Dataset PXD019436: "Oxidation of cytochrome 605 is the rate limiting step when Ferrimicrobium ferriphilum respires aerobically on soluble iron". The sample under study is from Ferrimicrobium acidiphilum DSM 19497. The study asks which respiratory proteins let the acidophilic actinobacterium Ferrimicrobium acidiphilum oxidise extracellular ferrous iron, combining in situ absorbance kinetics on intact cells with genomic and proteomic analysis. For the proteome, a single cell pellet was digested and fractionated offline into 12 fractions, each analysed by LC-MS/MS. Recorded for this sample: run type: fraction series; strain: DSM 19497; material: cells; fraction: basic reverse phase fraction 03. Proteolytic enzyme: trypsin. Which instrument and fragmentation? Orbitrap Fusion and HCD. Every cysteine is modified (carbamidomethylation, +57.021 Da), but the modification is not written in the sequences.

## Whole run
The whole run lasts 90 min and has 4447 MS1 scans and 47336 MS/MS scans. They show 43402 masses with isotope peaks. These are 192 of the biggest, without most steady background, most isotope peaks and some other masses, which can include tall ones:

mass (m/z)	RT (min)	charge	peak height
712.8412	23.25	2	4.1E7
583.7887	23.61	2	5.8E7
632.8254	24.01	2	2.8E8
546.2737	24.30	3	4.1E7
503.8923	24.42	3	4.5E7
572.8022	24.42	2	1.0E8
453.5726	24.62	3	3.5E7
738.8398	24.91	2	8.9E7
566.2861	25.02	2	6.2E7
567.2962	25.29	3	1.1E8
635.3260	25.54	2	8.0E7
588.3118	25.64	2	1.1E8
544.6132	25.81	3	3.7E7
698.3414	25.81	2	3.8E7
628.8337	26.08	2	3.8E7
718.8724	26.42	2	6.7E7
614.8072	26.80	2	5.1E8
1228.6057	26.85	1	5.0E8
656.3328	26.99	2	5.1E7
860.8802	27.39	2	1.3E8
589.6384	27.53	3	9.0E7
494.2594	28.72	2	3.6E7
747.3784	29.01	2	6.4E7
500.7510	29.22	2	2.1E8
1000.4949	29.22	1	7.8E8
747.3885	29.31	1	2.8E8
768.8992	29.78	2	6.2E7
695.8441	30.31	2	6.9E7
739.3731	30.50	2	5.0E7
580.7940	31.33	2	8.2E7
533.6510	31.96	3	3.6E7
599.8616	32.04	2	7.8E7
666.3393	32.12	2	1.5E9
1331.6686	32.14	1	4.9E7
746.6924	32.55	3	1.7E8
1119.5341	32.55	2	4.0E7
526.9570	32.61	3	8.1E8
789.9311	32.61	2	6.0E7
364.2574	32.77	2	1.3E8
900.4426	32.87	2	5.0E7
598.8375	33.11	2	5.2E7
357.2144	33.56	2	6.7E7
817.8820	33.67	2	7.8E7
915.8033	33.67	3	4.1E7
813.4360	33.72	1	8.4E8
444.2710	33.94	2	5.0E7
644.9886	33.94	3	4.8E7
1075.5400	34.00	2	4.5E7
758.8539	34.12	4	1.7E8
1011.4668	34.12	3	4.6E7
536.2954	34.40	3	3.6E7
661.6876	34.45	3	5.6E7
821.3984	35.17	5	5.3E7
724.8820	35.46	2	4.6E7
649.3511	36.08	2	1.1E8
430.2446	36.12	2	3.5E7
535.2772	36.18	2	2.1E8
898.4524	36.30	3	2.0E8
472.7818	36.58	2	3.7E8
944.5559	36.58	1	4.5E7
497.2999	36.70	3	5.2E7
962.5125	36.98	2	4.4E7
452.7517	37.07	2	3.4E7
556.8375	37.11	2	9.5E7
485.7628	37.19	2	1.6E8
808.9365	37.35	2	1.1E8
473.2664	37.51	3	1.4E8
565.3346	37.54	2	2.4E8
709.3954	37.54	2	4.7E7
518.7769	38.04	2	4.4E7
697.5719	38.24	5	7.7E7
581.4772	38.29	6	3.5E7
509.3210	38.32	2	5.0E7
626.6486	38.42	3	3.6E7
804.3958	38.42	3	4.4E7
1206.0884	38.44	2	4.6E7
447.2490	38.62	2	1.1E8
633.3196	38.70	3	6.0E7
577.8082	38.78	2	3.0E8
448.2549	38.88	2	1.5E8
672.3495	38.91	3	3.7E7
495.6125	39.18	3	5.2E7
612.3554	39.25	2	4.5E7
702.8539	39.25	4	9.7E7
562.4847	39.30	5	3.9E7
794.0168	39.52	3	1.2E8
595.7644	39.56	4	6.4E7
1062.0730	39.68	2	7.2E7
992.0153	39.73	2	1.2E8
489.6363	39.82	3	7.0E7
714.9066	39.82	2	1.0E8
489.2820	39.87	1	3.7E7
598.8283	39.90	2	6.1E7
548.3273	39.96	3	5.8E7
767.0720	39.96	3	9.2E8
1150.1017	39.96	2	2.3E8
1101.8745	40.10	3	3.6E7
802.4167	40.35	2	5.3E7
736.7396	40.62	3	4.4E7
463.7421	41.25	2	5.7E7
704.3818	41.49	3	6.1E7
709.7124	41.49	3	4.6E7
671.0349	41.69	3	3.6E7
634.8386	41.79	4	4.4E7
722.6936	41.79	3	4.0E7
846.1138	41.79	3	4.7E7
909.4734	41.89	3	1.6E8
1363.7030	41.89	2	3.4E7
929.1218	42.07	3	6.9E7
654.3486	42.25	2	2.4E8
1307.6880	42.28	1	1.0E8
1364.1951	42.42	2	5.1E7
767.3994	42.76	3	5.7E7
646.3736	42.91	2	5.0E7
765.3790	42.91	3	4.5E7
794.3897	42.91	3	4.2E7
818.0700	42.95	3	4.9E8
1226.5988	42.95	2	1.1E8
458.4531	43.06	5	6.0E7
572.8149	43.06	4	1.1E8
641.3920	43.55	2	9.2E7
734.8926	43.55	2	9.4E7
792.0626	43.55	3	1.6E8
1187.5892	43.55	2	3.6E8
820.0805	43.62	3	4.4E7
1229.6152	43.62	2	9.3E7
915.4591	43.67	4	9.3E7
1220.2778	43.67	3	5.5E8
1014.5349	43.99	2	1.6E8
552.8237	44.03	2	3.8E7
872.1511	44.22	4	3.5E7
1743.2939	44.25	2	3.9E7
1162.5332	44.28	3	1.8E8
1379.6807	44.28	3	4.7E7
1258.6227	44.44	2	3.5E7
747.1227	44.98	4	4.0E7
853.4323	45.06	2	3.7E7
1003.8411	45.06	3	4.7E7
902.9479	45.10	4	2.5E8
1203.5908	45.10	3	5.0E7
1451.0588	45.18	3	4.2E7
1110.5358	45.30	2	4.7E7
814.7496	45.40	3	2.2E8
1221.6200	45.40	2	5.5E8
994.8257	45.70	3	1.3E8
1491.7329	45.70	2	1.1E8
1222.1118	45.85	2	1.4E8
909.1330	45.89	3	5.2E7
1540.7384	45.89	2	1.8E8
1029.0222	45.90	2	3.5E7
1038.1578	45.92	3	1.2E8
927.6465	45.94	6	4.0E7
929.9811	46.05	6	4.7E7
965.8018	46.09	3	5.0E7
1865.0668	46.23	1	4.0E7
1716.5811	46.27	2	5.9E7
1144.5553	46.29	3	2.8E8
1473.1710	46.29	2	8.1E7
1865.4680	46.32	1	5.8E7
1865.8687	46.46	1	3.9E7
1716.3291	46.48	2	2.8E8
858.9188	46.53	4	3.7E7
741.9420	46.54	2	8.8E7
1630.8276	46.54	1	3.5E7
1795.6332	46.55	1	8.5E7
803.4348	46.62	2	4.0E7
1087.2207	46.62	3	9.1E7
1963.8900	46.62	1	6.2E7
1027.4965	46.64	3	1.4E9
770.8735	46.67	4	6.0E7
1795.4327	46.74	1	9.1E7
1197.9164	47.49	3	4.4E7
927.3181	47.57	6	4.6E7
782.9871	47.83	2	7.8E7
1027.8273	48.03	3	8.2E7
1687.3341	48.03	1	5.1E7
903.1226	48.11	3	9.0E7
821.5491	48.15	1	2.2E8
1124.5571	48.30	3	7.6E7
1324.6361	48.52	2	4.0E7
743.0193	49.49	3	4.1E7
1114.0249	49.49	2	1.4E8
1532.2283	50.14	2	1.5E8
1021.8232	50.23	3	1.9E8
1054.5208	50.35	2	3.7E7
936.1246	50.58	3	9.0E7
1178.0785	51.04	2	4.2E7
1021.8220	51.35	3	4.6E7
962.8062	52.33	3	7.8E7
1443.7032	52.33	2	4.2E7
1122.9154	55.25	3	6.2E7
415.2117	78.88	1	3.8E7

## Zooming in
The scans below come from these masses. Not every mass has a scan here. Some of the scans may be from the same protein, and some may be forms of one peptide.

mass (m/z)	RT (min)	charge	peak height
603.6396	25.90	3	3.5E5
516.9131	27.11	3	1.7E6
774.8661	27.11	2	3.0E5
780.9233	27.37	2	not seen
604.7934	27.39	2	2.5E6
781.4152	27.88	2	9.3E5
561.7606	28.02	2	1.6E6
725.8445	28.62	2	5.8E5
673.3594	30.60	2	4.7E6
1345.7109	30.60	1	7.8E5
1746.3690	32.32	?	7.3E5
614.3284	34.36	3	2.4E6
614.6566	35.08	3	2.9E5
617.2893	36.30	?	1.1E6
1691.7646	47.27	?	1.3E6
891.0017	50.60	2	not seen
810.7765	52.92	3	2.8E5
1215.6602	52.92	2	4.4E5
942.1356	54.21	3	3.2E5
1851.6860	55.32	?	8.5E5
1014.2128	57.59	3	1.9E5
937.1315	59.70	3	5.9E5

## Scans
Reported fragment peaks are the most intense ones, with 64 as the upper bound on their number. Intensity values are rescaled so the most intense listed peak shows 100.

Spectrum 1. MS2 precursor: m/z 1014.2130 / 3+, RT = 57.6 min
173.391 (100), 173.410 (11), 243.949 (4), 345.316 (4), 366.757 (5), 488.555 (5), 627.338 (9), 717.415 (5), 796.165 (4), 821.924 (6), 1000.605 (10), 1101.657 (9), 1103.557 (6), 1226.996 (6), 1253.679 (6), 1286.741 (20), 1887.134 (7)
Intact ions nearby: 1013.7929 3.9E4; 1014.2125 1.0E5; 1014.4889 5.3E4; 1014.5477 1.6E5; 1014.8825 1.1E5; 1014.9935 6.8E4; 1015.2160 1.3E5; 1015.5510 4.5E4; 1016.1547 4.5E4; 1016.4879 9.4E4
Marked peaks:
- 717.415: y(7)
- 1000.605: y(10)
- 1101.657: y(11)
- 1253.679: b(12)
- 1286.741: y(13)
First choice: VVTPTQASNIELMAEGIGQTGLLVVEAATK
Probability correct: 60%
Source protein: Methyl-accepting chemotaxis protein McpA (mcpA, A0A0D8FWC1), if the peptide is right

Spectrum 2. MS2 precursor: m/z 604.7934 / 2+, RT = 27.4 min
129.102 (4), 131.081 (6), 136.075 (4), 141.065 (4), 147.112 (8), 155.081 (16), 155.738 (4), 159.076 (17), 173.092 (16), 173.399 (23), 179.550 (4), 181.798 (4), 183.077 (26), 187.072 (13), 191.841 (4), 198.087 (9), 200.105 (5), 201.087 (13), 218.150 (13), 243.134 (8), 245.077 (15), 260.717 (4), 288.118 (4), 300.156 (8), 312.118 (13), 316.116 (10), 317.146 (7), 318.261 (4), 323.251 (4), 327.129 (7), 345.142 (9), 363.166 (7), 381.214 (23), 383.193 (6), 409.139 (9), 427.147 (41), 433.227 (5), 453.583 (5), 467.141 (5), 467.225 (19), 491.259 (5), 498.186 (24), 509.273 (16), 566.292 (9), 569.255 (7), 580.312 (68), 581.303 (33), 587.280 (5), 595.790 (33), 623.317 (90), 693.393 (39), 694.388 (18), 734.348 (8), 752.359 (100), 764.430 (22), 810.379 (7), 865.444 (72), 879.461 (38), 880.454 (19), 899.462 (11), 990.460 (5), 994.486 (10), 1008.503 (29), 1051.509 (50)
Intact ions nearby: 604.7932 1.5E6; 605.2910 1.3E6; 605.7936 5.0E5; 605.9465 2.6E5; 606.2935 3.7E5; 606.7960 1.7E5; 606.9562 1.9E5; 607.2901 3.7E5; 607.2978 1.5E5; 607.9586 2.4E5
Marked peaks:
- 129.102: y(1)-H2O
- 136.075: immonium Y
- 147.112: y(1)
- 173.092: a(2)
- 183.077: b(2)-H2O
- 201.087: b(2)
- 218.150: y(2)
- 300.156: internal DAI
- 312.118: b(3)-H2O
- 316.116: internal AQ(deam)D
- 363.166: internal AQY
- 381.214: y(3)
- 427.147: b(4)-H2O
- 491.259: y(4)-H2O
- 498.186: b(5)-H2O
- 509.273: y(4)
- 580.312: y(5)
- 595.790: precursor-H2O^2
- 693.393: y(6)
- 764.430: y(7)
- 879.461: y(8)
- 1008.503: y(9)
First choice: Q(deam)AQ(deam)DAIAQYAK
Probability correct: 99%
Source protein: Small ribosomal subunit protein uS2 (rpsB, A0A0D8FWS9)

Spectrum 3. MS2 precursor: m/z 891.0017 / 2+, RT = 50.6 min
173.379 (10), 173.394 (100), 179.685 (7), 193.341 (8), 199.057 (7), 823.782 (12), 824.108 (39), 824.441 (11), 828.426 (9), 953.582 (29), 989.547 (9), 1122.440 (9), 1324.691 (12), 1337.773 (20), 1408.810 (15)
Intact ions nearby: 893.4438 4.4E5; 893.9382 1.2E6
Marked peaks:
- 828.426: b(8)
- 953.582: y(9)
- 1337.773: y(13)
- 1408.810: y(14)
First choice: PFQAGDLVPAIELALAR
Probability correct: 60%
Source protein: Putative transcriptional regulatory protein pdtaR (pdtaR, A0A0D8FS13), if the peptide is right

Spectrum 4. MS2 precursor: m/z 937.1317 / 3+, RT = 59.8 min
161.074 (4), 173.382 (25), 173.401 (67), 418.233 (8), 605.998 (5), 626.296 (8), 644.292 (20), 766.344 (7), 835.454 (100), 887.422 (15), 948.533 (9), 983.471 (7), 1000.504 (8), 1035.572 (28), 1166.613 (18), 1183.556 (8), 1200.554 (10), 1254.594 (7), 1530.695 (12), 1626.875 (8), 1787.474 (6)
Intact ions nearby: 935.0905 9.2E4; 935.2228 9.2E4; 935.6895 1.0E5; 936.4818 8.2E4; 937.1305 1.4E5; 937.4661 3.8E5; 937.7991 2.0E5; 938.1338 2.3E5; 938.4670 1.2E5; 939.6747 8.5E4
Marked peaks:
- 418.233: y(7)^2
- 644.292: b(6)
- 835.454: y(7)
- 948.533: y(8)
- 983.471: b(9)
- 1035.572: y(9)
- 1166.613: y(10)
- 1183.556: b(11)
- 1254.594: b(12)
- 1530.695: b(14)
First choice: VDTEAQPELAQ(deam)AFQ(deam)IMSIPTLMAFR
Probability correct: 80%
Source protein: Thioredoxin (trxC, A0A0D8FYM1), if the peptide is right

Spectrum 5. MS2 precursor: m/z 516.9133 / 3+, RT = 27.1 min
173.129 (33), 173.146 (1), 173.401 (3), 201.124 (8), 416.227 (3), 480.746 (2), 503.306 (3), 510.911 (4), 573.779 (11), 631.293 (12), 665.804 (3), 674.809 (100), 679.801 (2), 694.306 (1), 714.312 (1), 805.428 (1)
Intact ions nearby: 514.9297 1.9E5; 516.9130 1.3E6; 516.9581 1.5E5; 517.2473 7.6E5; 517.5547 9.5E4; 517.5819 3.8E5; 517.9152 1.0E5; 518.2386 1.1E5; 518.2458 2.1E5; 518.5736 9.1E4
Marked peaks:
- 173.129: a(2)
- 201.124: b(2)
- 416.227: y(8)^2
- 480.746: y(9)^2
- 503.306: y(4)
- 510.911: precursor-H2O^3
- 573.779: y(11)^2
- 631.293: y(12)^2
- 665.804: y(13)-H2O^2
- 674.809: y(13)^2
First choice: SLSDDAEAAADATRR
Probability correct: 90%
Source protein: Methyl-accepting chemotaxis protein McpA (mcpA, A0A0D8FWC1)

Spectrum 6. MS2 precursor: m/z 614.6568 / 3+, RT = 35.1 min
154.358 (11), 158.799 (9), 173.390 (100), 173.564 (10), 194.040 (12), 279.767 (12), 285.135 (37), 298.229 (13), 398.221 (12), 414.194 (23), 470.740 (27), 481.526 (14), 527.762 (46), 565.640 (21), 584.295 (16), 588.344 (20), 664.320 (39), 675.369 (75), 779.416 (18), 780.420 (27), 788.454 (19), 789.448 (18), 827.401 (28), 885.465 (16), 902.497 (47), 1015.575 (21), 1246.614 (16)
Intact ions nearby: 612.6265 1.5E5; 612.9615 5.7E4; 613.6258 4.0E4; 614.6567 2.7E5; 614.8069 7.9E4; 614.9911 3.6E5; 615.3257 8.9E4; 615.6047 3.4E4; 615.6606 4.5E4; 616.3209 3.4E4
Marked peaks:
- 285.135: b(2)
- 398.221: b(3)
- 414.194: b(6)^2
- 470.740: b(7)^2
- 527.762: b(8)^2
- 584.295: b(9)^2
- 588.344: y(6)
- 664.320: b(5)
- 675.369: y(7)
- 779.416: y(14)^2
- 788.454: y(8)
- 885.465: y(9)-NH3
- 902.497: y(9)
- 1015.575: y(10)
First choice: FHIEHYLNLSAQ(deam)GIAK
Probability correct: 90%
Source protein: AI-2 transport protein TqsA (tqsA, A0A0D8FUB6)

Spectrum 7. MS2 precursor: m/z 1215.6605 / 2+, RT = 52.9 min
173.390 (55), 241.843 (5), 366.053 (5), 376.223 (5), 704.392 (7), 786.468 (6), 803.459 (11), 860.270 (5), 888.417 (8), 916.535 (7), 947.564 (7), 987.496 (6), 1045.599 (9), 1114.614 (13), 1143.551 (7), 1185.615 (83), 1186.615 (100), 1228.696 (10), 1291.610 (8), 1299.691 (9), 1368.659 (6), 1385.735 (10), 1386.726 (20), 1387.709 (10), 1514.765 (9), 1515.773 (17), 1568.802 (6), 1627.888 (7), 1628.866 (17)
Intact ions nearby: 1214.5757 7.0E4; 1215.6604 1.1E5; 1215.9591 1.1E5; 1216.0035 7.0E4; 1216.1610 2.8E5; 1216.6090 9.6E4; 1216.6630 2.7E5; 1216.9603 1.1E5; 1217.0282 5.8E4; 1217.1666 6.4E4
Marked peaks:
- 376.223: b(3)
- 704.392: b(6)
- 803.459: b(7)
- 916.535: b(8)
- 1045.599: b(9)
- 1114.614: b(10)-H2O
- 1185.615: y(11)
- 1186.615: y(11)+i
- 1228.696: b(11)-NH3
- 1385.735: y(13)
- 1514.765: y(14)
- 1627.888: b(15)
First choice: YLVVTQVLESIPGLDASDIEIR
Probability correct: 90%
Source protein: Probable nicotinate-nucleotide adenylyltransferase (nadD, A0A0D8FYX9)

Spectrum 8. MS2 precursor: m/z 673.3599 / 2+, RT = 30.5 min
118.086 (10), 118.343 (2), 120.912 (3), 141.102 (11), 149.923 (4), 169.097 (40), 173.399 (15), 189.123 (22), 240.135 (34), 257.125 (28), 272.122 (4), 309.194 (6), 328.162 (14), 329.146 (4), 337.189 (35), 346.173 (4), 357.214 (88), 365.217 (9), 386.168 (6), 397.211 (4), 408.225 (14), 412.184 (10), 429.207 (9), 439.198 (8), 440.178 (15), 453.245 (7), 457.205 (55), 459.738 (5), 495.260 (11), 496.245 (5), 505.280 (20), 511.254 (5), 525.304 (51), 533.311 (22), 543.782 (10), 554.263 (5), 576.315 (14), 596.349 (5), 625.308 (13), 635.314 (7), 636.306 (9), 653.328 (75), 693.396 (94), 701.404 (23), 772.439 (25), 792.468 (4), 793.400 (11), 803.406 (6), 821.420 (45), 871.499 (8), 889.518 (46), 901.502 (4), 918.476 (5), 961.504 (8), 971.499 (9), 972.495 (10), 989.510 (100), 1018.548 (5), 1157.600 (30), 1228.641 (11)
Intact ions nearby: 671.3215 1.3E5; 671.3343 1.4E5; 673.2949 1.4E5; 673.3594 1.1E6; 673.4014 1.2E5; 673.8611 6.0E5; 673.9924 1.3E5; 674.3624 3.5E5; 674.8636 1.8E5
Marked peaks:
- 118.086: y(1)
- 141.102: internal PA-CO
- 169.097: internal PA
- 189.123: y(2)
- 240.135: internal APA
- 257.125: b(3)
- 328.162: b(4)
- 329.146: internal QAE
- 337.189: internal PAPA
- 357.214: y(4)
- 365.217: internal PVPA
- 386.168: internal GQAE
- 397.211: internal AEPV
- 408.225: internal PAPAA
- 439.198: b(5)-H2O
- 440.178: b(5)-NH3
- 457.205: b(5)
- 505.280: internal PAPAPA
- 525.304: y(6)
- 533.311: internal PVPAPA
- 554.263: b(6)
- 596.349: y(7)
- 635.314: b(7)-H2O
- 636.306: b(7)-NH3
- 653.328: b(7)
- 693.396: y(8)
- 792.468: y(9)
- 803.406: b(9)-H2O
- 821.420: b(9)
- 889.518: y(10)
- 918.476: b(10)
- 971.499: b(11)-H2O
- 972.495: b(11)-NH3
- 989.510: b(11)
- 1018.548: y(11)
- 1157.600: b(13)
- 1228.641: b(14)
First choice: AGQAEPVPAPAPAAV
Probability correct: 99%
Source protein: Small ribosomal subunit protein uS2 (rpsB, A0A0D8FWS9)

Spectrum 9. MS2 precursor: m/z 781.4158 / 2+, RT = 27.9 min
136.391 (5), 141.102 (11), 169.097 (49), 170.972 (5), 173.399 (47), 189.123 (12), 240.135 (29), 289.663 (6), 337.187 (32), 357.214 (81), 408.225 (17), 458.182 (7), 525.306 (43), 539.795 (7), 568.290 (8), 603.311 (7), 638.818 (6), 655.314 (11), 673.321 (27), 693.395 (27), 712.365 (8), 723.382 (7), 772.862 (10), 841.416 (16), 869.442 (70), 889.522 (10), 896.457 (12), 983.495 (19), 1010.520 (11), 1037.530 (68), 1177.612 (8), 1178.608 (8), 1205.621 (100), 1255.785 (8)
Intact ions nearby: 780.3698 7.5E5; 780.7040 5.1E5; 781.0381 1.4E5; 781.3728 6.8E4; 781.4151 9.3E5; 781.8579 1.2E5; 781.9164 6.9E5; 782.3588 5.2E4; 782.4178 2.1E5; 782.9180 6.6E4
Relative to scan 8, this peptide measures about 216.11 Da heavier. The peaks in common include scan 8's y(2), y(4), y(6), y(8) and y(10). Moved by the same mass: scan 8's b(5) to 673.321 (b(7) here), b(7) to 869.442 (b(9) here), b(9) to 1037.530 (b(11) here), b(11) to 1205.621 (b(13) here).
Marked peaks:
- 141.102: internal PA-CO
- 169.097: internal PA
- 189.123: y(2)
- 240.135: internal APA
- 337.187: internal PAPA
- 357.214: y(4)
- 408.225: internal PAPAA
- 525.306: y(6)
- 603.311: b(13)^2
- 655.314: b(7)-H2O
- 673.321: b(7)
- 693.395: y(8)
- 869.442: b(9)
- 889.522: y(10)
- 1037.530: b(11)
- 1205.621: b(13)
First choice: SKAGQ(deam)AEPVPAPAPAAV
Probability correct: 80%
Source protein: Small ribosomal subunit protein uS2 (rpsB, A0A0D8FWS9), if the peptide is right

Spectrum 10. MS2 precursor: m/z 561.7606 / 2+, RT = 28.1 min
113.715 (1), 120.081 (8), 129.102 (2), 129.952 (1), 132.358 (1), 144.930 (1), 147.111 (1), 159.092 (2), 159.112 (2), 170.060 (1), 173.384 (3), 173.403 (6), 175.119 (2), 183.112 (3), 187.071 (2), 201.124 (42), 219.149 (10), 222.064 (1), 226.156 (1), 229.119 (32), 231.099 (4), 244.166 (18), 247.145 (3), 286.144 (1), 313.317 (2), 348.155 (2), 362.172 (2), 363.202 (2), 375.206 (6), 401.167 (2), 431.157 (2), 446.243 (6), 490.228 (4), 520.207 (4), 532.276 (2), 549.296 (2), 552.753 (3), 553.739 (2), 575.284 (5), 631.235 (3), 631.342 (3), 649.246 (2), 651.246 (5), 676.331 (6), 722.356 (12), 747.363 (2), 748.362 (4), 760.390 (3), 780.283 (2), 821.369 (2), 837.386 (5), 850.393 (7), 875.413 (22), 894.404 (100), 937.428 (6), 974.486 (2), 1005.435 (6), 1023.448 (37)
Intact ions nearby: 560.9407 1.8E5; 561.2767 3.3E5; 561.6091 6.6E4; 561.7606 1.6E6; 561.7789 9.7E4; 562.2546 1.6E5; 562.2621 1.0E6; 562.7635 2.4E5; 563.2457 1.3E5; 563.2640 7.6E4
Marked peaks:
- 120.081: immonium F
- 129.102: y(1)-H2O
- 147.111: y(1)
- 187.071: internal Q(deam)G
- 201.124: a(2)
- 226.156: y(2)-H2O
- 229.119: b(2)
- 244.166: y(2)
- 286.144: b(3)
- 348.155: internal FEA
- 375.206: y(3)
- 401.167: b(4)
- 446.243: y(4)
- 552.753: precursor-H2O^2
- 575.284: y(5)
- 722.356: y(6)
- 837.386: y(7)
- 894.404: y(8)
- 1005.435: y(9)-H2O
- 1023.448: y(9)
First choice: VQ(deam)GDFEAMPK
Probability correct: 99%
Source protein: Small ribosomal subunit protein uS2 (rpsB, A0A0D8FWS9)

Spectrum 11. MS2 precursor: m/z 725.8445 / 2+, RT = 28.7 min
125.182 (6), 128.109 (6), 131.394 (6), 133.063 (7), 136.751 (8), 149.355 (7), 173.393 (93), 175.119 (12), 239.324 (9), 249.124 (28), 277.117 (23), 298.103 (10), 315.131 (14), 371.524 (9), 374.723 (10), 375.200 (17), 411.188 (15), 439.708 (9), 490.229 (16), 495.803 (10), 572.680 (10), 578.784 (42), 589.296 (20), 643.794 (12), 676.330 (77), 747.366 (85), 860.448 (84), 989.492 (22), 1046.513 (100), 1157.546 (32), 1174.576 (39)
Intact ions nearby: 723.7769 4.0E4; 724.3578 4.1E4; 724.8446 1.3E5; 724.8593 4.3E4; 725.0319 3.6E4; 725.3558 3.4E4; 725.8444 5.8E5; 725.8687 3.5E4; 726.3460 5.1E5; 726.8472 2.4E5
Marked peaks:
- 175.119: y(1)
- 249.124: a(2)
- 277.117: b(2)
- 315.131: internal EQG
- 375.200: y(3)
- 490.229: y(4)
- 578.784: y(11)-H2O^2
- 589.296: y(5)
- 643.794: y(12)-NH3^2
- 676.330: y(6)
- 747.366: y(7)
- 860.448: y(8)
- 989.492: y(9)
- 1046.513: y(10)
- 1157.546: y(11)-NH3
- 1174.576: y(11)
First choice: FEQGELASVDAER
Probability correct: 99%
Source protein: NADH:ubiquinone reductase (non-electrogenic) (FEAC_06080, A0A0D8FW41)

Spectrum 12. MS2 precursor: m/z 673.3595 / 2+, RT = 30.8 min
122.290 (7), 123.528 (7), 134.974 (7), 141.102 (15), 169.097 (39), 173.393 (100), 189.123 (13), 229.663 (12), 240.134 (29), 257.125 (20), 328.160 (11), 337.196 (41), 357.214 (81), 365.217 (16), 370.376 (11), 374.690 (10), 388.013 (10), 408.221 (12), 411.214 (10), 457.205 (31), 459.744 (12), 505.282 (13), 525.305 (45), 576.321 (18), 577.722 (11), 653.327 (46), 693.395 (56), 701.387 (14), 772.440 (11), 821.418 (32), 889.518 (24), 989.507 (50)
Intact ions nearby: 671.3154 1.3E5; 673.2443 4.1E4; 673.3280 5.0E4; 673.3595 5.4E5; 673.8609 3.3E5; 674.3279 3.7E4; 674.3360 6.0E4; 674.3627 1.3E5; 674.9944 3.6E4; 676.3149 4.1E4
Same precursor as scan 8 and at about the same time. Shared peaks include that scan's b(7), b(9), b(11), y(2), y(4), y(6), y(8) and y(10).
Marked peaks:
- 141.102: internal PA-CO
- 169.097: internal PA
- 189.123: y(2)
- 240.134: internal APA
- 257.125: b(3)
- 328.160: b(4)
- 357.214: y(4)
- 365.217: internal PVPA
- 457.205: b(5)
- 505.282: internal PAPAPA
- 525.305: y(6)
- 653.327: b(7)
- 693.395: y(8)
- 821.418: b(9)
- 889.518: y(10)
- 989.507: b(11)
First choice: AGQAEPVPAPAPAAV
Probability correct: 99%
Source protein: Small ribosomal subunit protein uS2 (rpsB, A0A0D8FWS9)

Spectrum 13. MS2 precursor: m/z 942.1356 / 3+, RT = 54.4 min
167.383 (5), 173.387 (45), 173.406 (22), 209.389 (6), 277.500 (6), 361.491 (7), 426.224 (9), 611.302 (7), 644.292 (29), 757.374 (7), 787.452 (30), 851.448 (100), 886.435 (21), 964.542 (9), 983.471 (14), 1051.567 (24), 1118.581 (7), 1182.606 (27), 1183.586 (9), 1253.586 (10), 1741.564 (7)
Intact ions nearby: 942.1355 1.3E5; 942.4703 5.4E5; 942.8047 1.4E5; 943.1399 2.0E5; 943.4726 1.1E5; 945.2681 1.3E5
Marked peaks:
- 426.224: y(7)^2
- 644.292: b(6)
- 787.452: y(7)-CH4SO
- 851.448: y(7)
- 983.471: b(9)
- 1051.567: y(9)
- 1182.606: y(10)
First choice: VDTEAQPELAQAFQ(deam)IMSIPTLM(ox)AFR
Probability correct: 55%
Alternatives: VDTEAQPELAQ(deam)AFQIMSIPTLM(ox)AFR, 30%
Source protein: Thioredoxin (trxC, A0A0D8FYM1)

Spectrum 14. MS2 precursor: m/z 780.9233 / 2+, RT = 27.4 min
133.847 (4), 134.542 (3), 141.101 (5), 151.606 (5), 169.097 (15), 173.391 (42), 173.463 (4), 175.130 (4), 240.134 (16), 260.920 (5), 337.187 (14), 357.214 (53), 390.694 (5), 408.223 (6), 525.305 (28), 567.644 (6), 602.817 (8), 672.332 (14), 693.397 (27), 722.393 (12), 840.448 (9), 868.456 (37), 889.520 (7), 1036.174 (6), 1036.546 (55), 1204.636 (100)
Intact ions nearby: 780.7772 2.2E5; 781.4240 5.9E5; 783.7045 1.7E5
Compared with scan 8, the neutral mass is about 215.13 Da heavier. Shared peaks include scan 8's y(4), y(6), y(8) and y(10). Shifted by that mass: that scan's b(5) to 672.332 (b(7) here), b(7) to 868.456 (b(9) here), b(9) to 1036.546 (b(11) here), b(11) to 1204.636 (b(13) here).
Marked peaks:
- 141.101: internal PA-CO
- 169.097: internal PA
- 240.134: internal APA
- 337.187: internal PAPA
- 357.214: y(4)
- 408.223: internal PAPAA
- 525.305: y(6)
- 602.817: b(13)^2
- 672.332: b(7)
- 693.397: y(8)
- 722.393: b(16)^2
- 868.456: b(9)
- 889.520: y(10)
- 1036.546: b(11)
- 1204.636: b(13)
First choice: SKAGQAEPVPAPAPAAV
Probability correct: 90%
Source protein: Small ribosomal subunit protein uS2 (rpsB, A0A0D8FWS9)

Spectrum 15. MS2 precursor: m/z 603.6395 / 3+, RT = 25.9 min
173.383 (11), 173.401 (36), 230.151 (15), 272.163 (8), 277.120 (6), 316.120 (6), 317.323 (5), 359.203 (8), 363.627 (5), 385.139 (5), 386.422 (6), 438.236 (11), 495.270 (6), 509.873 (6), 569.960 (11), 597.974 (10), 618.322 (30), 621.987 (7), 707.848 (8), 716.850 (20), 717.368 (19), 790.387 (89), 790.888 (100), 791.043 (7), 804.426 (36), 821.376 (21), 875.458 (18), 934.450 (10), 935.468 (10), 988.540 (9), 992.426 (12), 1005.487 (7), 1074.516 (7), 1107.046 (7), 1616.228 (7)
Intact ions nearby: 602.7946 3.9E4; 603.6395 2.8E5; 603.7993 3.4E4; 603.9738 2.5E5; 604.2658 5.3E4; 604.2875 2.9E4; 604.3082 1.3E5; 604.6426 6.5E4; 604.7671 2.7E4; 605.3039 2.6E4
Marked peaks:
- 230.151: b(2)
- 272.163: internal LAS
- 277.120: internal FE
- 359.203: y(6)^2
- 438.236: y(8)^2
- 569.960: y(15)^3
- 597.974: precursor-NH3^3
- 618.322: y(5)
- 707.848: y(13)-H2O^2
- 716.850: y(13)^2
- 790.387: y(14)^2
- 790.888: y(14)^2+i
- 804.426: y(7)
- 821.376: b(7)
- 875.458: y(8)
- 934.450: b(8)
- 988.540: y(9)
- 1005.487: b(9)
- 1074.516: b(10)-H2O
First choice: TKFEQ(deam)GELASVDAERK
Probability correct: 85%
Source protein: NADH:ubiquinone reductase (non-electrogenic) (FEAC_06080, A0A0D8FW41)

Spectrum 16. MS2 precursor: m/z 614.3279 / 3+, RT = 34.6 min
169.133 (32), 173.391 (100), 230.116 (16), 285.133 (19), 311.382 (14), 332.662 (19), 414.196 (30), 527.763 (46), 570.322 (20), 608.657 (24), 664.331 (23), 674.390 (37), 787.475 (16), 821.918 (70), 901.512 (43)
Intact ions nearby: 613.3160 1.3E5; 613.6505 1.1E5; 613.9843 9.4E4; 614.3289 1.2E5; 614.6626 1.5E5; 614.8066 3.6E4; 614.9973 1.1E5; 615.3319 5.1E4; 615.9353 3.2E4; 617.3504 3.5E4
Compared with scan 6, the neutral mass is about 0.99 Da lighter. The peaks in common include that scan's b(2), b(5), b(6)^2 and b(8)^2. Shifted by that mass: scan 6's y(7) to 674.390, y(8) to 787.475, y(9) to 901.512.
Marked peaks:
- 285.133: b(2)
- 332.662: b(5)^2
- 414.196: b(6)^2
- 527.763: b(8)^2
- 570.322: y(6)-NH3
- 608.657: precursor-NH3^3
- 664.331: b(5)
- 674.390: y(7)
- 787.475: y(8)
- 901.512: y(9)
First choice: FHIEHYLNLSAQGIAK
Probability correct: 90%
Source protein: AI-2 transport protein TqsA (tqsA, A0A0D8FUB6)

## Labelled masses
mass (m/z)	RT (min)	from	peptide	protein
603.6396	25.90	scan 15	TKFEQ(deam)GELASVDAERK	NADH:ubiquinone reductase (non-electrogenic) (A0A0D8FW41)
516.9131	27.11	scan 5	SLSDDAEAAADATRR	mcpA
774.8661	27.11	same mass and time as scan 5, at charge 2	SLSDDAEAAADATRR	mcpA
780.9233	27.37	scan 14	SKAGQAEPVPAPAPAAV	rpsB
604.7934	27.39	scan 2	Q(deam)AQ(deam)DAIAQYAK	rpsB
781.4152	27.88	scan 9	SKAGQ(deam)AEPVPAPAPAAV (uncertain)	rpsB, if the peptide is right
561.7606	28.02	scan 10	VQ(deam)GDFEAMPK	rpsB
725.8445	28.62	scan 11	FEQGELASVDAER	NADH:ubiquinone reductase (non-electrogenic) (A0A0D8FW41)
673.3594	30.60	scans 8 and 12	AGQAEPVPAPAPAAV	rpsB
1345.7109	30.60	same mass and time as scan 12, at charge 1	AGQAEPVPAPAPAAV	rpsB
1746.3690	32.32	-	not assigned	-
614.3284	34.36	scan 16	FHIEHYLNLSAQGIAK	tqsA
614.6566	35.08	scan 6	FHIEHYLNLSAQ(deam)GIAK	tqsA
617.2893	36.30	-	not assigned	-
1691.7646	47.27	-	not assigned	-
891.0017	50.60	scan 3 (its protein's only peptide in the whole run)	PFQAGDLVPAIELALAR (uncertain)	pdtaR, if the peptide is right (rests on one peptide)
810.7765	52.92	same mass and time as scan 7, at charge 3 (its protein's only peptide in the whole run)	YLVVTQVLESIPGLDASDIEIR	nadD (rests on one peptide)
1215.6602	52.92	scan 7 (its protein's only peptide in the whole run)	YLVVTQVLESIPGLDASDIEIR	nadD (rests on one peptide)
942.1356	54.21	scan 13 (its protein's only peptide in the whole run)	VDTEAQPELAQAFQ(deam)IMSIPTLM(ox)AFR (uncertain)	trxC (rests on one peptide)
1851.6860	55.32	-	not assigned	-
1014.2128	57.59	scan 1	VVTPTQASNIELMAEGIGQTGLLVVEAATK (uncertain)	mcpA, if the peptide is right
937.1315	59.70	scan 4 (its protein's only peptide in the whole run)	VDTEAQPELAQ(deam)AFQ(deam)IMSIPTLMAFR (uncertain)	trxC, if the peptide is right (rests on one peptide)

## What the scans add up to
- Scans 2, 8, 10, 12 and 14: 4 peptides of Small ribosomal subunit protein uS2 (rpsB, A0A0D8FWS9). These scans cover residues 78-88, 125-134 and 229-245 of its 245 residues. Scan 9 may belong here too.
- Scans 11 and 15: 2 peptides of NADH:ubiquinone reductase (non-electrogenic) (FEAC_06080, A0A0D8FW41). These scans cover residues 90-105 of its 431 residues.